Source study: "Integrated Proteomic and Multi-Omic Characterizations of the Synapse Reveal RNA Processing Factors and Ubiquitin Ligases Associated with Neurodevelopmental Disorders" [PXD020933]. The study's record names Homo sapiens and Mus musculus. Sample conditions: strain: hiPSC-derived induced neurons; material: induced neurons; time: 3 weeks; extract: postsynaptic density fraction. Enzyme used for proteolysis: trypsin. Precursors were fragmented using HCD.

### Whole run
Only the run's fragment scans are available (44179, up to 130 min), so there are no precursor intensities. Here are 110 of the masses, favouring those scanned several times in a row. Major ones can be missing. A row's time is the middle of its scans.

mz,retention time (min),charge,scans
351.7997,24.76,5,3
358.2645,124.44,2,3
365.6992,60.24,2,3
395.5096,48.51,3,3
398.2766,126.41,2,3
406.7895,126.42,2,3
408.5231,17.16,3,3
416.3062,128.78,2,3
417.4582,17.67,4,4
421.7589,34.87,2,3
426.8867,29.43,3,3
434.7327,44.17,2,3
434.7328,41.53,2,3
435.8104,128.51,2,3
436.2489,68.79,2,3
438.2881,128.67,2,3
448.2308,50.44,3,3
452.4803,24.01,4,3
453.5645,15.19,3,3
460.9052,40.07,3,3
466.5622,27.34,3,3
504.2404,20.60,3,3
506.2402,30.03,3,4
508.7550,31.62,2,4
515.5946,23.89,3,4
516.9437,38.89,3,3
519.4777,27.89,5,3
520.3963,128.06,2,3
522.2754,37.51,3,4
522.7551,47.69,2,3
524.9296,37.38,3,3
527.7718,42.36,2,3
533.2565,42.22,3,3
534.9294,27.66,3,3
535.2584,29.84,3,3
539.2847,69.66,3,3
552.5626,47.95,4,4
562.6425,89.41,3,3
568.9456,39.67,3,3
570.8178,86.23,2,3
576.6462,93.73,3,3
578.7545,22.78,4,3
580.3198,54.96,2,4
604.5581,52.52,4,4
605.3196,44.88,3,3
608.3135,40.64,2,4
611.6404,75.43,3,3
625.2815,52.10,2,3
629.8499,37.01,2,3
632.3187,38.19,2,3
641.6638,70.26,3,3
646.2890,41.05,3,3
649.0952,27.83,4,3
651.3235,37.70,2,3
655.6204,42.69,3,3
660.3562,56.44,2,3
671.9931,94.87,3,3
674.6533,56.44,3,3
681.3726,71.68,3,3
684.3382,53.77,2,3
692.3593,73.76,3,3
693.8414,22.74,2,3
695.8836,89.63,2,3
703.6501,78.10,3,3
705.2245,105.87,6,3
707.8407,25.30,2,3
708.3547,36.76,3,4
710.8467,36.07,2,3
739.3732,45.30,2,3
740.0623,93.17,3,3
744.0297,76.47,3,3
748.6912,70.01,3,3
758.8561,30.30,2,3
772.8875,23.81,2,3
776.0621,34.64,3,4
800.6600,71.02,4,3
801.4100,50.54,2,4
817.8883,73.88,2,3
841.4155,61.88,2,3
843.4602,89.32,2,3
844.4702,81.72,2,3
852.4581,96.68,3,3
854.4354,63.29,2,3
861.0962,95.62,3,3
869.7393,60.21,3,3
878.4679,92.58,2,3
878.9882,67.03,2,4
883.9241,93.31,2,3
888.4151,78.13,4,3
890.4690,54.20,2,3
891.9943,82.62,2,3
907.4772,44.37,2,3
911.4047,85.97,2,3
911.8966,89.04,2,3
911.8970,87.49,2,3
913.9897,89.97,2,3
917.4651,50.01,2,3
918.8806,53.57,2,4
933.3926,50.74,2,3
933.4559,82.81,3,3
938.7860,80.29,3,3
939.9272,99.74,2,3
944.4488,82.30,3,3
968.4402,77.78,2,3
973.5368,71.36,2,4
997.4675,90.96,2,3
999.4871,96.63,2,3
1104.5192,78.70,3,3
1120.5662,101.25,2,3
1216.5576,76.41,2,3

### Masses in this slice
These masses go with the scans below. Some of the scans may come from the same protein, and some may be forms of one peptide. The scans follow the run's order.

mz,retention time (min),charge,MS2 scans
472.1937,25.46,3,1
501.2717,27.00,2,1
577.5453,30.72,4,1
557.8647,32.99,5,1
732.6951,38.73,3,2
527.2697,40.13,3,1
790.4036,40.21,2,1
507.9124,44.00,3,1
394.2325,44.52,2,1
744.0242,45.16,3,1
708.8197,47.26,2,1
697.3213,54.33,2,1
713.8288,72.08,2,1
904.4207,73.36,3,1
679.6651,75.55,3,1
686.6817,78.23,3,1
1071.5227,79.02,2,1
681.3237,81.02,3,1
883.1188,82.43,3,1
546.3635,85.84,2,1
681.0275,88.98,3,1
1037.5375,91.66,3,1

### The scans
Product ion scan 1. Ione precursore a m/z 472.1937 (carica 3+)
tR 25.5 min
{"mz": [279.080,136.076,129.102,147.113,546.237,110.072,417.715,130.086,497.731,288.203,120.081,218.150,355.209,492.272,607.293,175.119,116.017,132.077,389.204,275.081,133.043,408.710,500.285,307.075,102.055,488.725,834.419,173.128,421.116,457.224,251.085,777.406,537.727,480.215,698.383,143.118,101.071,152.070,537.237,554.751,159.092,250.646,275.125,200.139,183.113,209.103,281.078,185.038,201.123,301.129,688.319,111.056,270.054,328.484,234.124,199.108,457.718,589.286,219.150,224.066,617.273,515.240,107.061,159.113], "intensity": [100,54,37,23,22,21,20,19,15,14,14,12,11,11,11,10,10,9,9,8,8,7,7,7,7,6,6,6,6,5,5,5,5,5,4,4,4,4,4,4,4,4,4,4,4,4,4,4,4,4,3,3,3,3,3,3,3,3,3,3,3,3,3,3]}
Best match: C(+39.99)YNC(+57.02)GGLDHHAK
Confidence in the match: leaning, 75%
Annotation: 279.080 [a2+]; 136.076 [imm(Y)]; 129.102 [y1-H2O+]; 147.113 [y1+]; 546.237 [y10-NH3++]; 110.072 [imm(H)]; 417.715 [y8++]; 130.086 [y1-NH3+]; 497.731 [y9++]; 218.150 [y2+]; 355.209 [y3+]; 492.272 [y4+]; 607.293 [y5+]; 116.017 [a1+]; 389.204 [y7++]; 275.081 [internal NC(+57.02)]; 133.043 [imm(C(cam))]; 408.710 [y8-H2O++]; 307.075 [b2+]; 488.725 [y9-H2O++]; 834.419 [y8+]; 421.116 [b3+]; 777.406 [y7+]; 554.751 [y10++]; 275.125 [internal HH]; 200.139 [y2-H2O+]; 209.103 [internal HA]; 201.123 [y2-NH3+]; 589.286 [y5-H2O+]

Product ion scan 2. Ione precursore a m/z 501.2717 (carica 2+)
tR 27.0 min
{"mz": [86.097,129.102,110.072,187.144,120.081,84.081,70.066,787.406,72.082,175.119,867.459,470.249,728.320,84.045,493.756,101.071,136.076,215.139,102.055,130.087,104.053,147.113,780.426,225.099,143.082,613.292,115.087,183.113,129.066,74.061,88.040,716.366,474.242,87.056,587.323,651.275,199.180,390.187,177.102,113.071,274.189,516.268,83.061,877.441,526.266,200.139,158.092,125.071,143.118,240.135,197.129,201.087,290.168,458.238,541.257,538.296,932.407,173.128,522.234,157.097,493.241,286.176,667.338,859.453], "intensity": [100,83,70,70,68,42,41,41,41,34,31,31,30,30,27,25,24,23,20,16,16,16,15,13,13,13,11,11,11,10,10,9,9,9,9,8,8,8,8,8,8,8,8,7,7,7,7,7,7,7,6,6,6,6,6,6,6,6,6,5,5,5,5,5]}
Best match: TLAEINANR
Confidence in the match: confident, 99%
Annotation: 86.097 [imm(L/I)]; 187.144 [a2+]; 787.406 [y7+]; 175.119 [y1+]; 84.045 [imm(E-H2O)]; 215.139 [b2+]; 102.055 [imm(E)]; 74.061 [a1+]; 716.366 [y6+]; 474.242 [y4+]; 87.056 [imm(N)]; 587.323 [y5+]; 158.092 [y1-NH3+]; 197.129 [b2-H2O+]; 286.176 [b3+]

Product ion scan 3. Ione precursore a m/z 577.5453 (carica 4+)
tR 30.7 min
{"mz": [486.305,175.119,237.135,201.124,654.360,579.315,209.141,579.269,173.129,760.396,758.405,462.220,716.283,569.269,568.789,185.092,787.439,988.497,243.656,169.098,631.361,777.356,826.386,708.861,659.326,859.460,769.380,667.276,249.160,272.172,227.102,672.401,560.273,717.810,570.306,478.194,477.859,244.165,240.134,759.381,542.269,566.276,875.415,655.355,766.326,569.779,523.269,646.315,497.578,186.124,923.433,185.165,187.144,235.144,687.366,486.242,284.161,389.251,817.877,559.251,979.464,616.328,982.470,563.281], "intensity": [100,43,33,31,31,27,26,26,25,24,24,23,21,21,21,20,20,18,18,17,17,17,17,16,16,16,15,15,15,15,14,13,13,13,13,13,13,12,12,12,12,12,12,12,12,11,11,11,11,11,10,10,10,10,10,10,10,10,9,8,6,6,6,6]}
Best match: HVFGKPASKENC(+57.02)YDSVPITR picked at isotope +2
Confidence in the match: fairly confident, 85%
Annotation: 486.305 [y4+]; 175.119 [y1+]; 237.135 [b2+]; 209.141 [a2+]; 787.439 [y7+]; 243.656 [y4++]; 672.401 [y6+]; 186.124 [y3-H2O++]; 235.144 [y4-NH3++]; 284.161 [internal SVP]; 389.251 [y3+]

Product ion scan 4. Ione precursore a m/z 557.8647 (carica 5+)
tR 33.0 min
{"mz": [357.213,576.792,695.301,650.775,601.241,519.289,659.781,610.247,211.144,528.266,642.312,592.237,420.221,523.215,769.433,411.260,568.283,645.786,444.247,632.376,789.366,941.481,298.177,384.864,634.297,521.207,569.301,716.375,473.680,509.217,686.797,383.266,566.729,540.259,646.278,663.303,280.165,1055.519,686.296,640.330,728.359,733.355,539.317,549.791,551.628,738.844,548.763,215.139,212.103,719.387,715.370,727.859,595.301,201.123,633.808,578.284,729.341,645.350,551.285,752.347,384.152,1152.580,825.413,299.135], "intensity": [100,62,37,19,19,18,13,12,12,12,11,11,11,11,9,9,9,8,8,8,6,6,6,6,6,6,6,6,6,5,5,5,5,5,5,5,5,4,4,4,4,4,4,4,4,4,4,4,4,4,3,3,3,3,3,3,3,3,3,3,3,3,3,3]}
Best match: TM(+15.99)HGHDHNVSSVAIMPNGDHIVSASR
Confidence in the match: confident, 99%
Annotation: 576.792 [y11++]; 695.301 [b13++]; 650.775 [b12-H2O++]; 601.241 [b11-H2O++]; 519.289 [y5+]; 659.781 [b12++]; 610.247 [b11++]; 528.266 [y10++]; 642.312 [y12++]; 420.221 [y4+]; 523.215 [b9++]; 769.433 [y7+]; 568.283 [y11-NH3++]; 632.376 [y6+]; 789.366 [b22+++]; 941.481 [y9+]; 384.864 [y11+++]; 634.297 [internal PNGDHI]; 521.207 [internal PNGDH]; 473.680 [b8++]; 686.797 [b13-NH3++]; 566.729 [b10++]; 1055.519 [y10+]; 686.296 [b13-H2O++]; 212.103 [internal PN]; 384.152 [internal PNGD]; 1152.580 [y11+]

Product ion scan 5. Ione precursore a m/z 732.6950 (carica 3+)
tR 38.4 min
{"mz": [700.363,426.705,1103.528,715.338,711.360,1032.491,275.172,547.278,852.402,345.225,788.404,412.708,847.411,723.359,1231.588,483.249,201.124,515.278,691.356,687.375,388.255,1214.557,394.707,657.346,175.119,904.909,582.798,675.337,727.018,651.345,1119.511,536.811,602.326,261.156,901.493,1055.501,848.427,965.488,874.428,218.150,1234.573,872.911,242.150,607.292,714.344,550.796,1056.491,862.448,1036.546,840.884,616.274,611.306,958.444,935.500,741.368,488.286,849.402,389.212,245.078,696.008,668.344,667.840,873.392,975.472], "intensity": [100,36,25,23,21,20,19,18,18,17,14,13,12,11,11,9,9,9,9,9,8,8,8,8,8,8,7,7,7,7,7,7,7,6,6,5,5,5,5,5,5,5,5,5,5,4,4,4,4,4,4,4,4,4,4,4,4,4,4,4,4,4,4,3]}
Best match: MREIVLT(+79.97)QIGQC(+57.02)GNQIGAK
Confidence in the match: fairly confident, 85%
Annotation: 1032.491 [y10+]; 275.172 [y3+]; 847.411 [y8+]; 201.124 [y2-NH3+]; 687.375 [y7+]; 388.255 [y4+]; 904.909 [b15++]; 582.798 [b9++]; 675.337 [b11++]; 727.018 [precursor-NH3+++]; 218.150 [y2+]; 840.884 [b14++]; 611.306 [b10++]; 958.444 [y9-NH3+]; 975.472 [y9+]

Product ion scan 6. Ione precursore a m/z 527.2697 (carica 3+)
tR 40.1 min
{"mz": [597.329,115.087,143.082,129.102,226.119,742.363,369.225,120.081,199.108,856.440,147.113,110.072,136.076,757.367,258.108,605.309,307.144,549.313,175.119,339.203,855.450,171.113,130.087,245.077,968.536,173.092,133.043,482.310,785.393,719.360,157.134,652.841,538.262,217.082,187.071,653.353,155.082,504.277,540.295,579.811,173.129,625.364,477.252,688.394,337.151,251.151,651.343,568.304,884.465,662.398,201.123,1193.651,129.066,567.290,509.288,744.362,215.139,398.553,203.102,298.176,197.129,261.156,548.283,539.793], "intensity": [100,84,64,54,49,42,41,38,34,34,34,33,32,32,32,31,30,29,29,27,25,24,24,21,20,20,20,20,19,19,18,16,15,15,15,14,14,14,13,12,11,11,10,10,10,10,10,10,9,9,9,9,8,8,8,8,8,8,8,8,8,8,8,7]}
Best match: AADEPQLLHGAGIC(+57.02)K
Confidence in the match: confident, 99%
Annotation: 597.329 [y11++]; 115.087 [a2+]; 143.082 [b2+]; 129.102 [y1-H2O+]; 226.119 [internal PQ]; 742.363 [y7+]; 147.113 [y1+]; 110.072 [imm(H)]; 258.108 [b3+]; 605.309 [y6+]; 307.144 [y2+]; 339.203 [internal PQL]; 855.450 [y8+]; 171.113 [internal GI]; 130.087 [y1-NH3+]; 245.077 [internal DE]; 968.536 [y9+]; 133.043 [imm(C(cam))]; 719.360 [y13++]; 652.841 [y12-H2O++]; 217.082 [internal DE-CO]; 187.071 [internal AD]; 540.295 [y10-NH3++]; 477.252 [y4+]; 251.151 [internal LH]; 1193.651 [y11+]; 129.066 [internal GA]; 548.283 [y5+]

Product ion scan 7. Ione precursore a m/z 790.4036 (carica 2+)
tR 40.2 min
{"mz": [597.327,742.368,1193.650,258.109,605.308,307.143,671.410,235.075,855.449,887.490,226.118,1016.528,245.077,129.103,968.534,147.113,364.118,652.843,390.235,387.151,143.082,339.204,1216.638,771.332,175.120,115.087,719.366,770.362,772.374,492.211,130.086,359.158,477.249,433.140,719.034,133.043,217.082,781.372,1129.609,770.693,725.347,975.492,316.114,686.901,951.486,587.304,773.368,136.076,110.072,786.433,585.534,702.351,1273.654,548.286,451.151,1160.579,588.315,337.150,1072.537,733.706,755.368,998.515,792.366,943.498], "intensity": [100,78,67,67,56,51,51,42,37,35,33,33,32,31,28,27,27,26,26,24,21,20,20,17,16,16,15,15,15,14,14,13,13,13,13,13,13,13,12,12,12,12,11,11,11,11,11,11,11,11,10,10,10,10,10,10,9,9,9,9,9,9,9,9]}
The same neutral mass as scan 6, at another charge and at about the same time. The peaks in common include scan 6's y5+, y6+, y7+, y8+, y9+, y11+, y11++ and y13++.
Best match: AADEPQLLHGAGIC(+57.02)K
Confidence in the match: confident, 99%
Annotation: 597.327 [y11++]; 742.368 [y7+]; 1193.650 [y11+]; 258.109 [b3+]; 605.308 [y6+]; 307.143 [y2+]; 855.449 [y8+]; 226.118 [internal PQ]; 245.077 [internal DE]; 129.103 [y1-H2O+]; 968.534 [y9+]; 147.113 [y1+]; 652.843 [y12-H2O++]; 387.151 [b4+]; 143.082 [b2+]; 339.204 [internal PQL]; 115.087 [a2+]; 719.366 [y13++]; 130.086 [y1-NH3+]; 359.158 [a4+]; 477.249 [y4+]; 133.043 [imm(C(cam))]; 217.082 [internal DE-CO]; 725.347 [b7+]; 975.492 [b9+]; 316.114 [internal ADE]; 110.072 [imm(H)]; 1273.654 [b13+]; 548.286 [y5+]; 1160.579 [b12+]

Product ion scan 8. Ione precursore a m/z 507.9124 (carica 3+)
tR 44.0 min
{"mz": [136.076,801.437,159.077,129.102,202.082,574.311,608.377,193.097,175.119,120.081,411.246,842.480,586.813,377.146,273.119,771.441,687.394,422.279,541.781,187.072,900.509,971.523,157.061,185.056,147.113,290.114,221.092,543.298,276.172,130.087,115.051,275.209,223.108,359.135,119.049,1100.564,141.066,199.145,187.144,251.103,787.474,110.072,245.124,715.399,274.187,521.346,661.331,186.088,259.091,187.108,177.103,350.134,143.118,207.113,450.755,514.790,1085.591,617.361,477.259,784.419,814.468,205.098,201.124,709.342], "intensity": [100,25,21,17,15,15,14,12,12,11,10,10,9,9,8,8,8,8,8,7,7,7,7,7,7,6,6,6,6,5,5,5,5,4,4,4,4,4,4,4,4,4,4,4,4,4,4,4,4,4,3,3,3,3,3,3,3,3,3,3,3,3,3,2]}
Best match: SNGYEEAYSVFKK
Confidence in the match: confident, 99%
Annotation: 136.076 [imm(Y)]; 129.102 [y1-H2O+]; 202.082 [b2+]; 608.377 [y5+]; 193.097 [internal GY-CO]; 120.081 [imm(F)]; 842.480 [y7+]; 771.441 [y6+]; 422.279 [y3+]; 541.781 [y9-H2O++]; 971.523 [y8+]; 185.056 [b2-NH3+]; 147.113 [y1+]; 221.092 [internal GY]; 276.172 [internal FK]; 130.087 [y1-NH3+]; 275.209 [y2+]; 223.108 [internal YS-CO]; 1100.564 [y9+]; 251.103 [internal YS]; 521.346 [y4+]; 259.091 [internal EE]; 187.108 [internal SV]; 350.134 [internal GYE]; 477.259 [y8-H2O++]; 709.342 [y12-NH3++]

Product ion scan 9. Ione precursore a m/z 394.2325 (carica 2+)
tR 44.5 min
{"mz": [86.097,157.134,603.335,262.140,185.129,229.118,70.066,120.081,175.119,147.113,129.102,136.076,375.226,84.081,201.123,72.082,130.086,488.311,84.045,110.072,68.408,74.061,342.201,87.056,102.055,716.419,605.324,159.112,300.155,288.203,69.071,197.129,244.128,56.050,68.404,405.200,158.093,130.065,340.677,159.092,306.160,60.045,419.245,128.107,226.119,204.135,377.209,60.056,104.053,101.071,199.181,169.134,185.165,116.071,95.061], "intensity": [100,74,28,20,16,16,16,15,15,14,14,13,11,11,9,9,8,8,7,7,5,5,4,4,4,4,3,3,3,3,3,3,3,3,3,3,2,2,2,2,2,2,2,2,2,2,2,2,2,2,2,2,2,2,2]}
Best match: ALDLLDK
Confidence in the match: confident, 98%
Annotation: 86.097 [imm(L/I)]; 157.134 [a2+]; 603.335 [y5+]; 262.140 [y2+]; 185.129 [b2+]; 229.118 [internal LD]; 147.113 [y1+]; 129.102 [y1-H2O+]; 375.226 [y3+]; 84.081 [imm(K-NH3)]; 201.123 [internal LD-CO]; 130.086 [y1-NH3+]; 488.311 [y4+]; 342.201 [internal LDL]; 716.419 [y6+]; 300.155 [b3+]; 244.128 [y2-H2O+]

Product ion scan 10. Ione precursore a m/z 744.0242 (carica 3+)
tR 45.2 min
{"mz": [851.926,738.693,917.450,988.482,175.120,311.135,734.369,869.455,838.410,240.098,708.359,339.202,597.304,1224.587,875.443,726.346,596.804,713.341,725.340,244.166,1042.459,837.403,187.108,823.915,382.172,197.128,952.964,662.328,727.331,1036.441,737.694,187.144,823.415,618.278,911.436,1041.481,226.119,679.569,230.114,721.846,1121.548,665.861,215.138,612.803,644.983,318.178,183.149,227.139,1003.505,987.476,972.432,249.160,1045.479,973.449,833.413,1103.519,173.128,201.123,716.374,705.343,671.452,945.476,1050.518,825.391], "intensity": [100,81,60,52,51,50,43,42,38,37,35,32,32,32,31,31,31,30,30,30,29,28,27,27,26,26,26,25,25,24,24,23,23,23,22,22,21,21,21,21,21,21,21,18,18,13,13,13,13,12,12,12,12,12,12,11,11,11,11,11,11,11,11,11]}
Best match: QESM(+15.99)PFAVVGSDKEYQVNGK picked at isotope +1
Confidence in the match: leaning, 70%
Annotation: 988.482 [b9-H2O+ isotope]; 869.455 [y16++]; 838.410 [y7+ isotope]; 240.098 [b2-H2O+]; 708.359 [y6+]; 1224.587 [y11+]; 837.403 [y7+]; 187.108 [y2-NH3+]; 662.328 [y12++]; 737.694 [precursor-H2O+++]; 230.114 [a2+]; 612.803 [y11++]; 318.178 [y3+]; 987.476 [b9-H2O+]; 1045.479 [b10-NH3+]

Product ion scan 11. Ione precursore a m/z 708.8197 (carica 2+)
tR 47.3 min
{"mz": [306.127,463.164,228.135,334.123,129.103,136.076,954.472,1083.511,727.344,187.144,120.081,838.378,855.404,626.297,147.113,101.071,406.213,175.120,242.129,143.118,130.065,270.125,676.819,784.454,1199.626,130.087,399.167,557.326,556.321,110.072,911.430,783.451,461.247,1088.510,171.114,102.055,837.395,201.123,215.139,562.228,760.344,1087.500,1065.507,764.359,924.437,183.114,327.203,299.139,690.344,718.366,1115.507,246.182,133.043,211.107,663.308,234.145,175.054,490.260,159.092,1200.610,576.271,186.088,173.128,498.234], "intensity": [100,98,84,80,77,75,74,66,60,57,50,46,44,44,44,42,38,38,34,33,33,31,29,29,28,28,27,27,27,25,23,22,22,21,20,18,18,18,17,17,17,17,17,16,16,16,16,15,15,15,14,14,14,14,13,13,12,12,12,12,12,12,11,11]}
Best match: M(+15.99)WEVQTGYC(+57.02)VK
Confidence in the match: confident, 99%
Annotation: 306.127 [a2+]; 463.164 [b3+]; 228.135 [internal VQ]; 334.123 [b2+]; 129.103 [y1-H2O+]; 136.076 [imm(Y)]; 954.472 [y8+]; 1083.511 [y9+]; 727.344 [y6+]; 838.378 [y7-NH3+]; 855.404 [y7+]; 626.297 [y5+]; 147.113 [y1+]; 101.071 [imm(Q)]; 406.213 [y3+]; 270.125 [b2-CH4SO+]; 676.819 [precursor-CH4SO++]; 130.087 [y1-NH3+]; 399.167 [b3-CH4SO+]; 102.055 [imm(E)]; 837.395 [y7-H2O+]; 562.228 [b4+]; 1065.507 [y9-H2O+]; 246.182 [y2+]; 133.043 [imm(C(cam))]; 159.092 [imm(W)]; 498.234 [b4-CH4SO+]

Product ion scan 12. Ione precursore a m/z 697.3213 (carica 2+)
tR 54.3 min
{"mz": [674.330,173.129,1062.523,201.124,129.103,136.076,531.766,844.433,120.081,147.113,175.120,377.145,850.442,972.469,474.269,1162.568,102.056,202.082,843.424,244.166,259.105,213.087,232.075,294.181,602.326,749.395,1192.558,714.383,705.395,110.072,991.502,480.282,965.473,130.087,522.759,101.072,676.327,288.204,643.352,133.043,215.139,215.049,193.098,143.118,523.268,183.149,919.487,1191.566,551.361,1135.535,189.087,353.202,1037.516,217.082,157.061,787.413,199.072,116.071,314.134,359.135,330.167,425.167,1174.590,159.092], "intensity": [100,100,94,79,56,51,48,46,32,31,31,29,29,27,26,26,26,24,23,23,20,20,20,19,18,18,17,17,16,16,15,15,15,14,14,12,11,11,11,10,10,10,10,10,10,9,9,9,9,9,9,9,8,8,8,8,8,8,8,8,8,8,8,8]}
Compared with scan 8, the neutral mass is about 128.09 Da lighter. Shared peaks include scan 8's b2+ and y1+. Shifted by that mass: scan 8's y5+ to 480.282 (y4+ here), y6+ to 643.352 (y5+ here), y7+ to 714.383 (y6+ here), y8+ to 843.424 (y7+ here), y9+ to 972.469 (y8+ here).
Best match: SNGYEEAYSVFK
Confidence in the match: confident, 99%
Annotation: 129.103 [y1-H2O+]; 136.076 [imm(Y)]; 120.081 [imm(F)]; 147.113 [y1+]; 972.469 [y8+]; 102.056 [imm(E)]; 202.082 [b2+]; 843.424 [y7+]; 259.105 [b3+]; 294.181 [y2+]; 1192.558 [y10+]; 714.383 [y6+]; 480.282 [y4+]; 130.087 [y1-NH3+]; 643.352 [y5+]; 1135.535 [y9+]

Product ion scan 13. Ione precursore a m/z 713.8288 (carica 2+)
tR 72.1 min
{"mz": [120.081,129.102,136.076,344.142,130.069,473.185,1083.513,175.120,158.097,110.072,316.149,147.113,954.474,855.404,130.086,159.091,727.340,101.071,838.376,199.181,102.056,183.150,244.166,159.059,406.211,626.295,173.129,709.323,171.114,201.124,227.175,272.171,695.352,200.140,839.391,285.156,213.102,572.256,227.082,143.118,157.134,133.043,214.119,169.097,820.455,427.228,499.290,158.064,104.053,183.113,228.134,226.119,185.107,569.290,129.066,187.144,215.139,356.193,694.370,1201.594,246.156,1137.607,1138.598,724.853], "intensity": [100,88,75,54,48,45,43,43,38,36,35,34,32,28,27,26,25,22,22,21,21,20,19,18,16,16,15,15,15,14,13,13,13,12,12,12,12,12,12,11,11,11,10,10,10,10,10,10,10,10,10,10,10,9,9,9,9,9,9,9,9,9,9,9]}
Against scan 11, the neutral mass is about 10.02 Da heavier. Recurring here: that scan's y1+, y3+, y5+, y6+, y7+, y8+ and y9+. Shifted by that mass: that scan's b2+ to 344.142, b3+ to 473.185, b4+ to 572.256.
Best match: (+26.02)-MWEVQTGYC(+57.02)VK
Confidence in the match: fairly confident, 85%
Annotation: 129.102 [y1-H2O+]; 136.076 [imm(Y)]; 344.142 [b2+]; 130.069 [a1+]; 473.185 [b3+]; 1083.513 [y9+]; 316.149 [a2+]; 147.113 [y1+]; 954.474 [y8+]; 855.404 [y7+]; 130.086 [y1-NH3+]; 159.091 [imm(W)]; 727.340 [y6+]; 101.071 [imm(Q)]; 838.376 [y7-NH3+]; 102.056 [imm(E)]; 406.211 [y3+]; 626.295 [y5+]; 200.140 [internal VQ-CO]; 572.256 [b4+]; 133.043 [imm(C(cam))]; 158.064 [b1+]; 104.053 [imm(M)]; 228.134 [internal VQ]

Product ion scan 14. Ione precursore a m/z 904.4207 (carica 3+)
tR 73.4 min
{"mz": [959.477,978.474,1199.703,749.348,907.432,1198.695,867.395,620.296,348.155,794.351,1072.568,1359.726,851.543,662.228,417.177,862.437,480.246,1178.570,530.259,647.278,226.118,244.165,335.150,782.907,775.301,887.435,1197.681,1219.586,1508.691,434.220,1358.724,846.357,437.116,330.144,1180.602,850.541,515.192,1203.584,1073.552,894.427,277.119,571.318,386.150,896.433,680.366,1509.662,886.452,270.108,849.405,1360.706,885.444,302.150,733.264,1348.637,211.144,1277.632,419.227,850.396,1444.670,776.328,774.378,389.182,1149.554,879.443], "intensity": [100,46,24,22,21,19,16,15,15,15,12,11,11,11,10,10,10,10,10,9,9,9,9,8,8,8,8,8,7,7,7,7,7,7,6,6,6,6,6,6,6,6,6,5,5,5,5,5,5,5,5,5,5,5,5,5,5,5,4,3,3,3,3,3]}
Best match: KC(+57.02)GETAFIAPQC(+57.02)EM(+15.99)IPIEWVC(+57.02)R
Confidence in the match: confident, 99%
Annotation: 959.477 [y7+]; 978.474 [b9+]; 749.348 [y5+]; 907.432 [b8+]; 867.395 [y13++]; 620.296 [y4+]; 794.351 [b7+]; 1072.568 [y8+]; 662.228 [internal PQC(+57.02)EM(+15.99)]; 862.437 [y6+]; 480.246 [y7++]; 647.278 [b6+]; 226.118 [internal PQ]; 335.150 [y2+]; 1219.586 [y9+]; 1508.691 [y11+]; 434.220 [y3+]; 437.116 [internal C(+57.02)EM(+15.99)]; 515.192 [internal PQC(+57.02)E]; 1203.584 [b11+]; 386.150 [internal PQC(+57.02)]; 1348.637 [y10+]; 211.144 [internal IP]; 1444.670 [y11-CH4SO+]; 776.328 [b7-H2O+]; 879.443 [a8+]

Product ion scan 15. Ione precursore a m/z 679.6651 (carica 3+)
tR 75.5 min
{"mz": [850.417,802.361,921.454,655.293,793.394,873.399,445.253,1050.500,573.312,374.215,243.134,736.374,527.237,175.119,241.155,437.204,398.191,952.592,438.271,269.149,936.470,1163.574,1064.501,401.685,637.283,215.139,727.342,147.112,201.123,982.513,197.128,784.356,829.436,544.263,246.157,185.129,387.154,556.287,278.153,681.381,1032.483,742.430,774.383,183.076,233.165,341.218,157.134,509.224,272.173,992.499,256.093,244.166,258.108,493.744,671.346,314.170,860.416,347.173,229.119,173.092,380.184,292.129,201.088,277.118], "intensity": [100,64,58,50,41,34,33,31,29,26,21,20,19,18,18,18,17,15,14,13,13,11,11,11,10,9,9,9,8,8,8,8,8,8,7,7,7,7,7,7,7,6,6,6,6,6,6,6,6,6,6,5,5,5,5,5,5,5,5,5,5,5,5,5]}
Best match: KTWLTN(+0.98)GFDVFEC(+57.02)PPPK
Confidence in the match: leaning, 70%
Annotation: 438.271 [y4+]; 1163.574 [b10+]; 1064.501 [b9+]; 727.342 [y6+]; 147.112 [y1+]; 341.218 [y3+]; 244.166 [y2+]

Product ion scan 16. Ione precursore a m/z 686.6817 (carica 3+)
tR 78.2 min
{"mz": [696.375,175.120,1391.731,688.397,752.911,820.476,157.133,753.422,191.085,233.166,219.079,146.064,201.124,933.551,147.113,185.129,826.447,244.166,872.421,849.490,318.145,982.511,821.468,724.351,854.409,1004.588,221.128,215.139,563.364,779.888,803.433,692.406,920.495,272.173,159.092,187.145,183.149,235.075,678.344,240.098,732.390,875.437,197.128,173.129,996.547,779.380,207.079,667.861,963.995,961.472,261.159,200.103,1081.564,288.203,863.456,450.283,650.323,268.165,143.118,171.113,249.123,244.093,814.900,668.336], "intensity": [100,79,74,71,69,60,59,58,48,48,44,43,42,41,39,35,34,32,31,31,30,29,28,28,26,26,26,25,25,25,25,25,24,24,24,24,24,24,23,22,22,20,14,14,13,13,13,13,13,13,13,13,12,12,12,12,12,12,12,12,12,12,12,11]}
Best match: M(+15.99)SATFIGN(+0.98)NTAIQELFKR
Confidence in the match: leaning, 65%
Could also be: M(+15.99)SATFIGNN(+0.98)TAIQELFKR, doubtful, 35%
Too few site-determining ions to place the modification firmly.
Annotation, taking the likeliest candidate: 696.375 [y12++]; 175.120 [y1+]; 1391.731 [y12+]; 752.911 [y13++]; 820.476 [y6+]; 933.551 [y7+]; 826.447 [y14++]; 1004.588 [y8+]; 563.364 [y4+]; 803.433 [y6-NH3+]; 692.406 [y5+]; 235.075 [b2+]; 207.079 [a2+]; 667.861 [y11++]; 450.283 [y3+]

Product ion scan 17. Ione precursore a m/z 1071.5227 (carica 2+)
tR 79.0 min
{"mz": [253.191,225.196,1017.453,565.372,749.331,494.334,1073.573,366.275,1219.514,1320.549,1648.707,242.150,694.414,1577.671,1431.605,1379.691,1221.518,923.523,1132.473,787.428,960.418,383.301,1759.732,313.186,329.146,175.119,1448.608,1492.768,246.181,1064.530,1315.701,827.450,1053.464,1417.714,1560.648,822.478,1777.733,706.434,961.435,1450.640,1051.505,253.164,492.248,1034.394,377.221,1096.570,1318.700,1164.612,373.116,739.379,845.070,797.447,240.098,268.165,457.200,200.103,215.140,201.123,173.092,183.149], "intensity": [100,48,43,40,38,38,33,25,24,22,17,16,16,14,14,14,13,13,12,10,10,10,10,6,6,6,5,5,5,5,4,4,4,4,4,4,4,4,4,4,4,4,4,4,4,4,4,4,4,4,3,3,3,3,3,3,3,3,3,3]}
Best match: (+26.02)-LLIQAEQTSDGPNPC(+57.02)DMVK
Confidence in the match: fairly confident, 90%
Annotation: 253.191 [b2+]; 225.196 [a2+]; 1017.453 [y9+]; 565.372 [b5+]; 749.331 [y6+]; 494.334 [b4+]; 366.275 [b3+]; 1219.514 [y11+]; 1320.549 [y12+]; 1648.707 [y15+]; 242.150 [internal IQ]; 694.414 [b6+]; 1577.671 [y14+]; 1431.605 [y13-NH3+]; 923.523 [b8+]; 1132.473 [y10+]; 960.418 [y8+]; 1759.732 [y16-NH3+]; 313.186 [internal IQA]; 329.146 [internal QAE]; 1448.608 [y13+]; 246.181 [y2+]; 1560.648 [y14-NH3+]; 822.478 [b7+]; 492.248 [y4+]; 377.221 [y3+]; 1164.612 [b11-H2O+]; 373.116 [internal PC(+57.02)D]; 200.103 [internal QA]

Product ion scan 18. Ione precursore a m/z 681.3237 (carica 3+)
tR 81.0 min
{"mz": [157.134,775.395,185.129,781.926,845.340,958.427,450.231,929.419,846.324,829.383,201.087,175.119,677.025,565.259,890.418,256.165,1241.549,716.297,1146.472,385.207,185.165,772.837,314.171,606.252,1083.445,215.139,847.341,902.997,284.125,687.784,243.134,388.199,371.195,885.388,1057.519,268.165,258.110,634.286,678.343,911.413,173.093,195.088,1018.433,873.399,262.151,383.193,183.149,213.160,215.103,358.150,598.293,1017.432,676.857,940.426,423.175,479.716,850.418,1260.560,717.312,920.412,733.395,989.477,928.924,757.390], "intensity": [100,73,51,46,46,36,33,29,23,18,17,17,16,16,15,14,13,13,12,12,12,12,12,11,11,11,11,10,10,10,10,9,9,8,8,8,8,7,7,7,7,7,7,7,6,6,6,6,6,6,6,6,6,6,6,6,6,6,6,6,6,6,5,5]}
Best match: GHYTEGAELMESVM(+15.99)DVVR picked at isotope +3
Confidence in the match: doubtful, 30%
Could also be: GHYTEGAELM(+15.99)ESVMDVVR picked at isotope +3, doubtful, 15%
Too few site-determining ions to place the modification firmly.
Annotation, taking the likeliest candidate: 845.340 [b8+]; 958.427 [b9+]; 175.119 [y1+]; 716.297 [b7+]; 195.088 [b2+]; 358.150 [b3+]; 423.175 [b8++]; 479.716 [b9++]

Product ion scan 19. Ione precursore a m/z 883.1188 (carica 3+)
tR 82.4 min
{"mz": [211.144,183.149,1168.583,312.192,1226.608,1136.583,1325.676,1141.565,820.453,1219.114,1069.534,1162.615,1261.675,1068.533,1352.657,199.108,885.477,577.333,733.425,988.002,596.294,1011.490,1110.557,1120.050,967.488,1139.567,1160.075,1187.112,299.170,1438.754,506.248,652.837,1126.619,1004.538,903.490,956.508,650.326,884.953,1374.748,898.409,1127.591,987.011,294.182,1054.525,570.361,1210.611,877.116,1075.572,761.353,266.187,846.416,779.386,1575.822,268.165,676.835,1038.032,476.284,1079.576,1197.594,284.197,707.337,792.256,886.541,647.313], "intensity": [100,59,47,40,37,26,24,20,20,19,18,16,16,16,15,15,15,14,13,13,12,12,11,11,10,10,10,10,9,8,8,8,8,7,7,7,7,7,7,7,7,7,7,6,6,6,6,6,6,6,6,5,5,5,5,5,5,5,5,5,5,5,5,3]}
Best match: LPTPTYGDLNHLVSATMSGVTTCLR
Confidence in the match: confident, 99%
Annotation: 211.144 [b2+]; 183.149 [a2+]; 1168.583 [y22++]; 312.192 [b3+]; 1226.608 [y12+]; 1325.676 [y13+]; 1219.114 [y23++]; 1069.534 [y20++]; 1068.533 [y10+]; 199.108 [internal PT]; 988.002 [y19++]; 596.294 [b11-H2O++]; 1120.050 [y21++]; 967.488 [y9+]; 1139.567 [y11+]; 1160.075 [y22-NH3++]; 1438.754 [y14+]; 652.837 [b12-H2O++]; 294.182 [b3-H2O+]; 1054.525 [b10-H2O+]; 1210.611 [y23-NH3++]; 877.116 [precursor-H2O+++]; 1575.822 [y15+]; 284.197 [a3+]; 647.313 [internal PTYGDL]

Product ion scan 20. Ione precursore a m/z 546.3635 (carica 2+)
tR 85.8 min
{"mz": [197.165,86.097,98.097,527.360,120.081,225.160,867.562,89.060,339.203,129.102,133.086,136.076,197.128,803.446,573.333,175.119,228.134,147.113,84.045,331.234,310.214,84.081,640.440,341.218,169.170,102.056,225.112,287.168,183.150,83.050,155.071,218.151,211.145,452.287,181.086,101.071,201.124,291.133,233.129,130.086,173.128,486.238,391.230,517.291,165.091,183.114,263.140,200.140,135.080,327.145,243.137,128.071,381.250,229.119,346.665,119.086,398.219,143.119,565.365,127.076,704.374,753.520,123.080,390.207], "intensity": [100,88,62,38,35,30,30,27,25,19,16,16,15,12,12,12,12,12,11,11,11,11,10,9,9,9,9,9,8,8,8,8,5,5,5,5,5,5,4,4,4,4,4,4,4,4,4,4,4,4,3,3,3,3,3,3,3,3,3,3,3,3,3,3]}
Best match: (+26.02)-VVNIIPVIAK
Confidence in the match: fairly confident, 85%
Annotation: 197.165 [a2+]; 86.097 [imm(L/I)]; 98.097 [a1+]; 527.360 [y5+]; 225.160 [b2+]; 867.562 [y8+]; 339.203 [b3+]; 129.102 [y1-H2O+]; 197.128 [internal PV]; 228.134 [internal NI]; 147.113 [y1+]; 331.234 [y3+]; 310.214 [internal IPV]; 84.081 [imm(K-NH3)]; 640.440 [y6+]; 341.218 [internal NII]; 183.150 [internal IP-CO]; 218.151 [y2+]; 211.145 [internal IP]; 452.287 [b4+]; 201.124 [y2-NH3+]; 130.086 [y1-NH3+]; 200.140 [y2-H2O+]; 381.250 [internal PVIA]; 565.365 [b5+]; 753.520 [y7+]

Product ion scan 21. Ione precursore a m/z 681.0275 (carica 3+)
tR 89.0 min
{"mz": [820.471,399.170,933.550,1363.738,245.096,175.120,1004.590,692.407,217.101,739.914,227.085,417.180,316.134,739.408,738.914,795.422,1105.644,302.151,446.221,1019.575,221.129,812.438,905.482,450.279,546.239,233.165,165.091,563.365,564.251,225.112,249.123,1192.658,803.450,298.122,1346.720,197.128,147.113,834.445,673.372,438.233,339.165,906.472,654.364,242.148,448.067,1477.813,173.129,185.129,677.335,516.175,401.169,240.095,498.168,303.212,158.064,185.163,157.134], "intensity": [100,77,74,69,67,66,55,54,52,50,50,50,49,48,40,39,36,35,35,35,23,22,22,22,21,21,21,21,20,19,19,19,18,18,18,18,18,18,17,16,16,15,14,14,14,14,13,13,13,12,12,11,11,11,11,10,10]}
Best match: MSATFIGNNTAIQELFKR
Confidence in the match: fairly confident, 90%
Annotation: 820.471 [y6+]; 933.550 [y7+]; 175.120 [y1+]; 1004.590 [y8+]; 692.407 [y5+]; 1105.644 [y9+]; 450.279 [y3+]; 563.365 [y4+]; 803.450 [y6-NH3+]; 303.212 [y2+]

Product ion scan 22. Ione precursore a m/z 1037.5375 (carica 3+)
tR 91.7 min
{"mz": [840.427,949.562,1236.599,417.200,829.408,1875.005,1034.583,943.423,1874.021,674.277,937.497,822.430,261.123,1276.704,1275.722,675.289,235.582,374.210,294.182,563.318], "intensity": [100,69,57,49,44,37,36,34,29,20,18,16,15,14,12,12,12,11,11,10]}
Best match: RLNDNGGLPPGEGLLGTVLPPVPATPC(+57.02)PTAE picked at isotope +1
Confidence in the match: tentative, 60%
Annotation: 840.427 [b8+]; 1236.599 [y12+]; 417.200 [y4+]; 1034.583 [b21++]; 943.423 [y9+]; 1874.021 [b19+]; 674.277 [y6+]; 937.497 [b9+]; 822.430 [b8-H2O+]; 294.182 [internal PPV]; 563.318 [internal PPVPAT]

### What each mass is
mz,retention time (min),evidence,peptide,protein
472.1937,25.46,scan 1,C(+39.99)YNC(+57.02)GGLDHHAK (uncertain),"LIN28A (or a close relative), if the peptide is right"
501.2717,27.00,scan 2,TLAEINANR,DYNC1I2
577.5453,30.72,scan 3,HVFGKPASKENC(+57.02)YDSVPITR picked at isotope +2,CORO2A
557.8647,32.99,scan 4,TM(+15.99)HGHDHNVSSVAIMPNGDHIVSASR,PAFAH1B1
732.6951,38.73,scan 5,MREIVLT(+79.97)QIGQC(+57.02)GNQIGAK,TUBB8
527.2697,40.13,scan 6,AADEPQLLHGAGIC(+57.02)K,LIN28A
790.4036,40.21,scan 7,AADEPQLLHGAGIC(+57.02)K,LIN28A
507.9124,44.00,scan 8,SNGYEEAYSVFKK,PAFAH1B1
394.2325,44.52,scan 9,ALDLLDK,MAPK1 (or a close relative)
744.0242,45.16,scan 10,QESM(+15.99)PFAVVGSDKEYQVNGK picked at isotope +1 (uncertain),"SEPTIN3, if the peptide is right"
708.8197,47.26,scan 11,M(+15.99)WEVQTGYC(+57.02)VK,PAFAH1B1
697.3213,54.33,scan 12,SNGYEEAYSVFK,PAFAH1B1
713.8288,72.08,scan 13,(+26.02)-MWEVQTGYC(+57.02)VK,PAFAH1B1
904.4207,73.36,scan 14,KC(+57.02)GETAFIAPQC(+57.02)EM(+15.99)IPIEWVC(+57.02)R,PAICS
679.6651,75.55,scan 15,KTWLTN(+0.98)GFDVFEC(+57.02)PPPK (uncertain),"CORO2A, if the peptide is right"
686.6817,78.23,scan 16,M(+15.99)SATFIGN(+0.98)NTAIQELFKR (site uncertain),TUBB8
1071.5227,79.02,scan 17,(+26.02)-LLIQAEQTSDGPNPC(+57.02)DMVK,CACNA2D1
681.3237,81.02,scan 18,GHYTEGAELMESVM(+15.99)DVVR picked at isotope +3 (only a guess),"TUBB8, if the peptide is right"
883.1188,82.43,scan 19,LPTPTYGDLNHLVSATMSGVTTCLR,TUBB8 (or a close relative)
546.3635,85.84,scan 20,(+26.02)-VVNIIPVIAK,SEPTIN3
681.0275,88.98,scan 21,MSATFIGNNTAIQELFKR,TUBB8
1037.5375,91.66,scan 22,RLNDNGGLPPGEGLLGTVLPPVPATPC(+57.02)PTAE picked at isotope +1 (uncertain),"SEPTIN3, if the peptide is right"

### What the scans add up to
- Scans 4, 8, 11, 12 and 13: 4 peptides of Platelet-activating factor acetylhydrolase IB subunit beta (PAFAH1B1, P43034). These scans cover residues 21-33, 187-212 and 218-228 of its 410 residues.
- Scans 5, 16, 19 and 21: 3 peptides of Tubulin beta-8 chain (TUBB8, Q3ZCM7). These scans cover residues 1-19, 217-241 and 363-380 of its 444 residues. 1 of the peptides could also come from a close relative. Scan 18 may belong here too.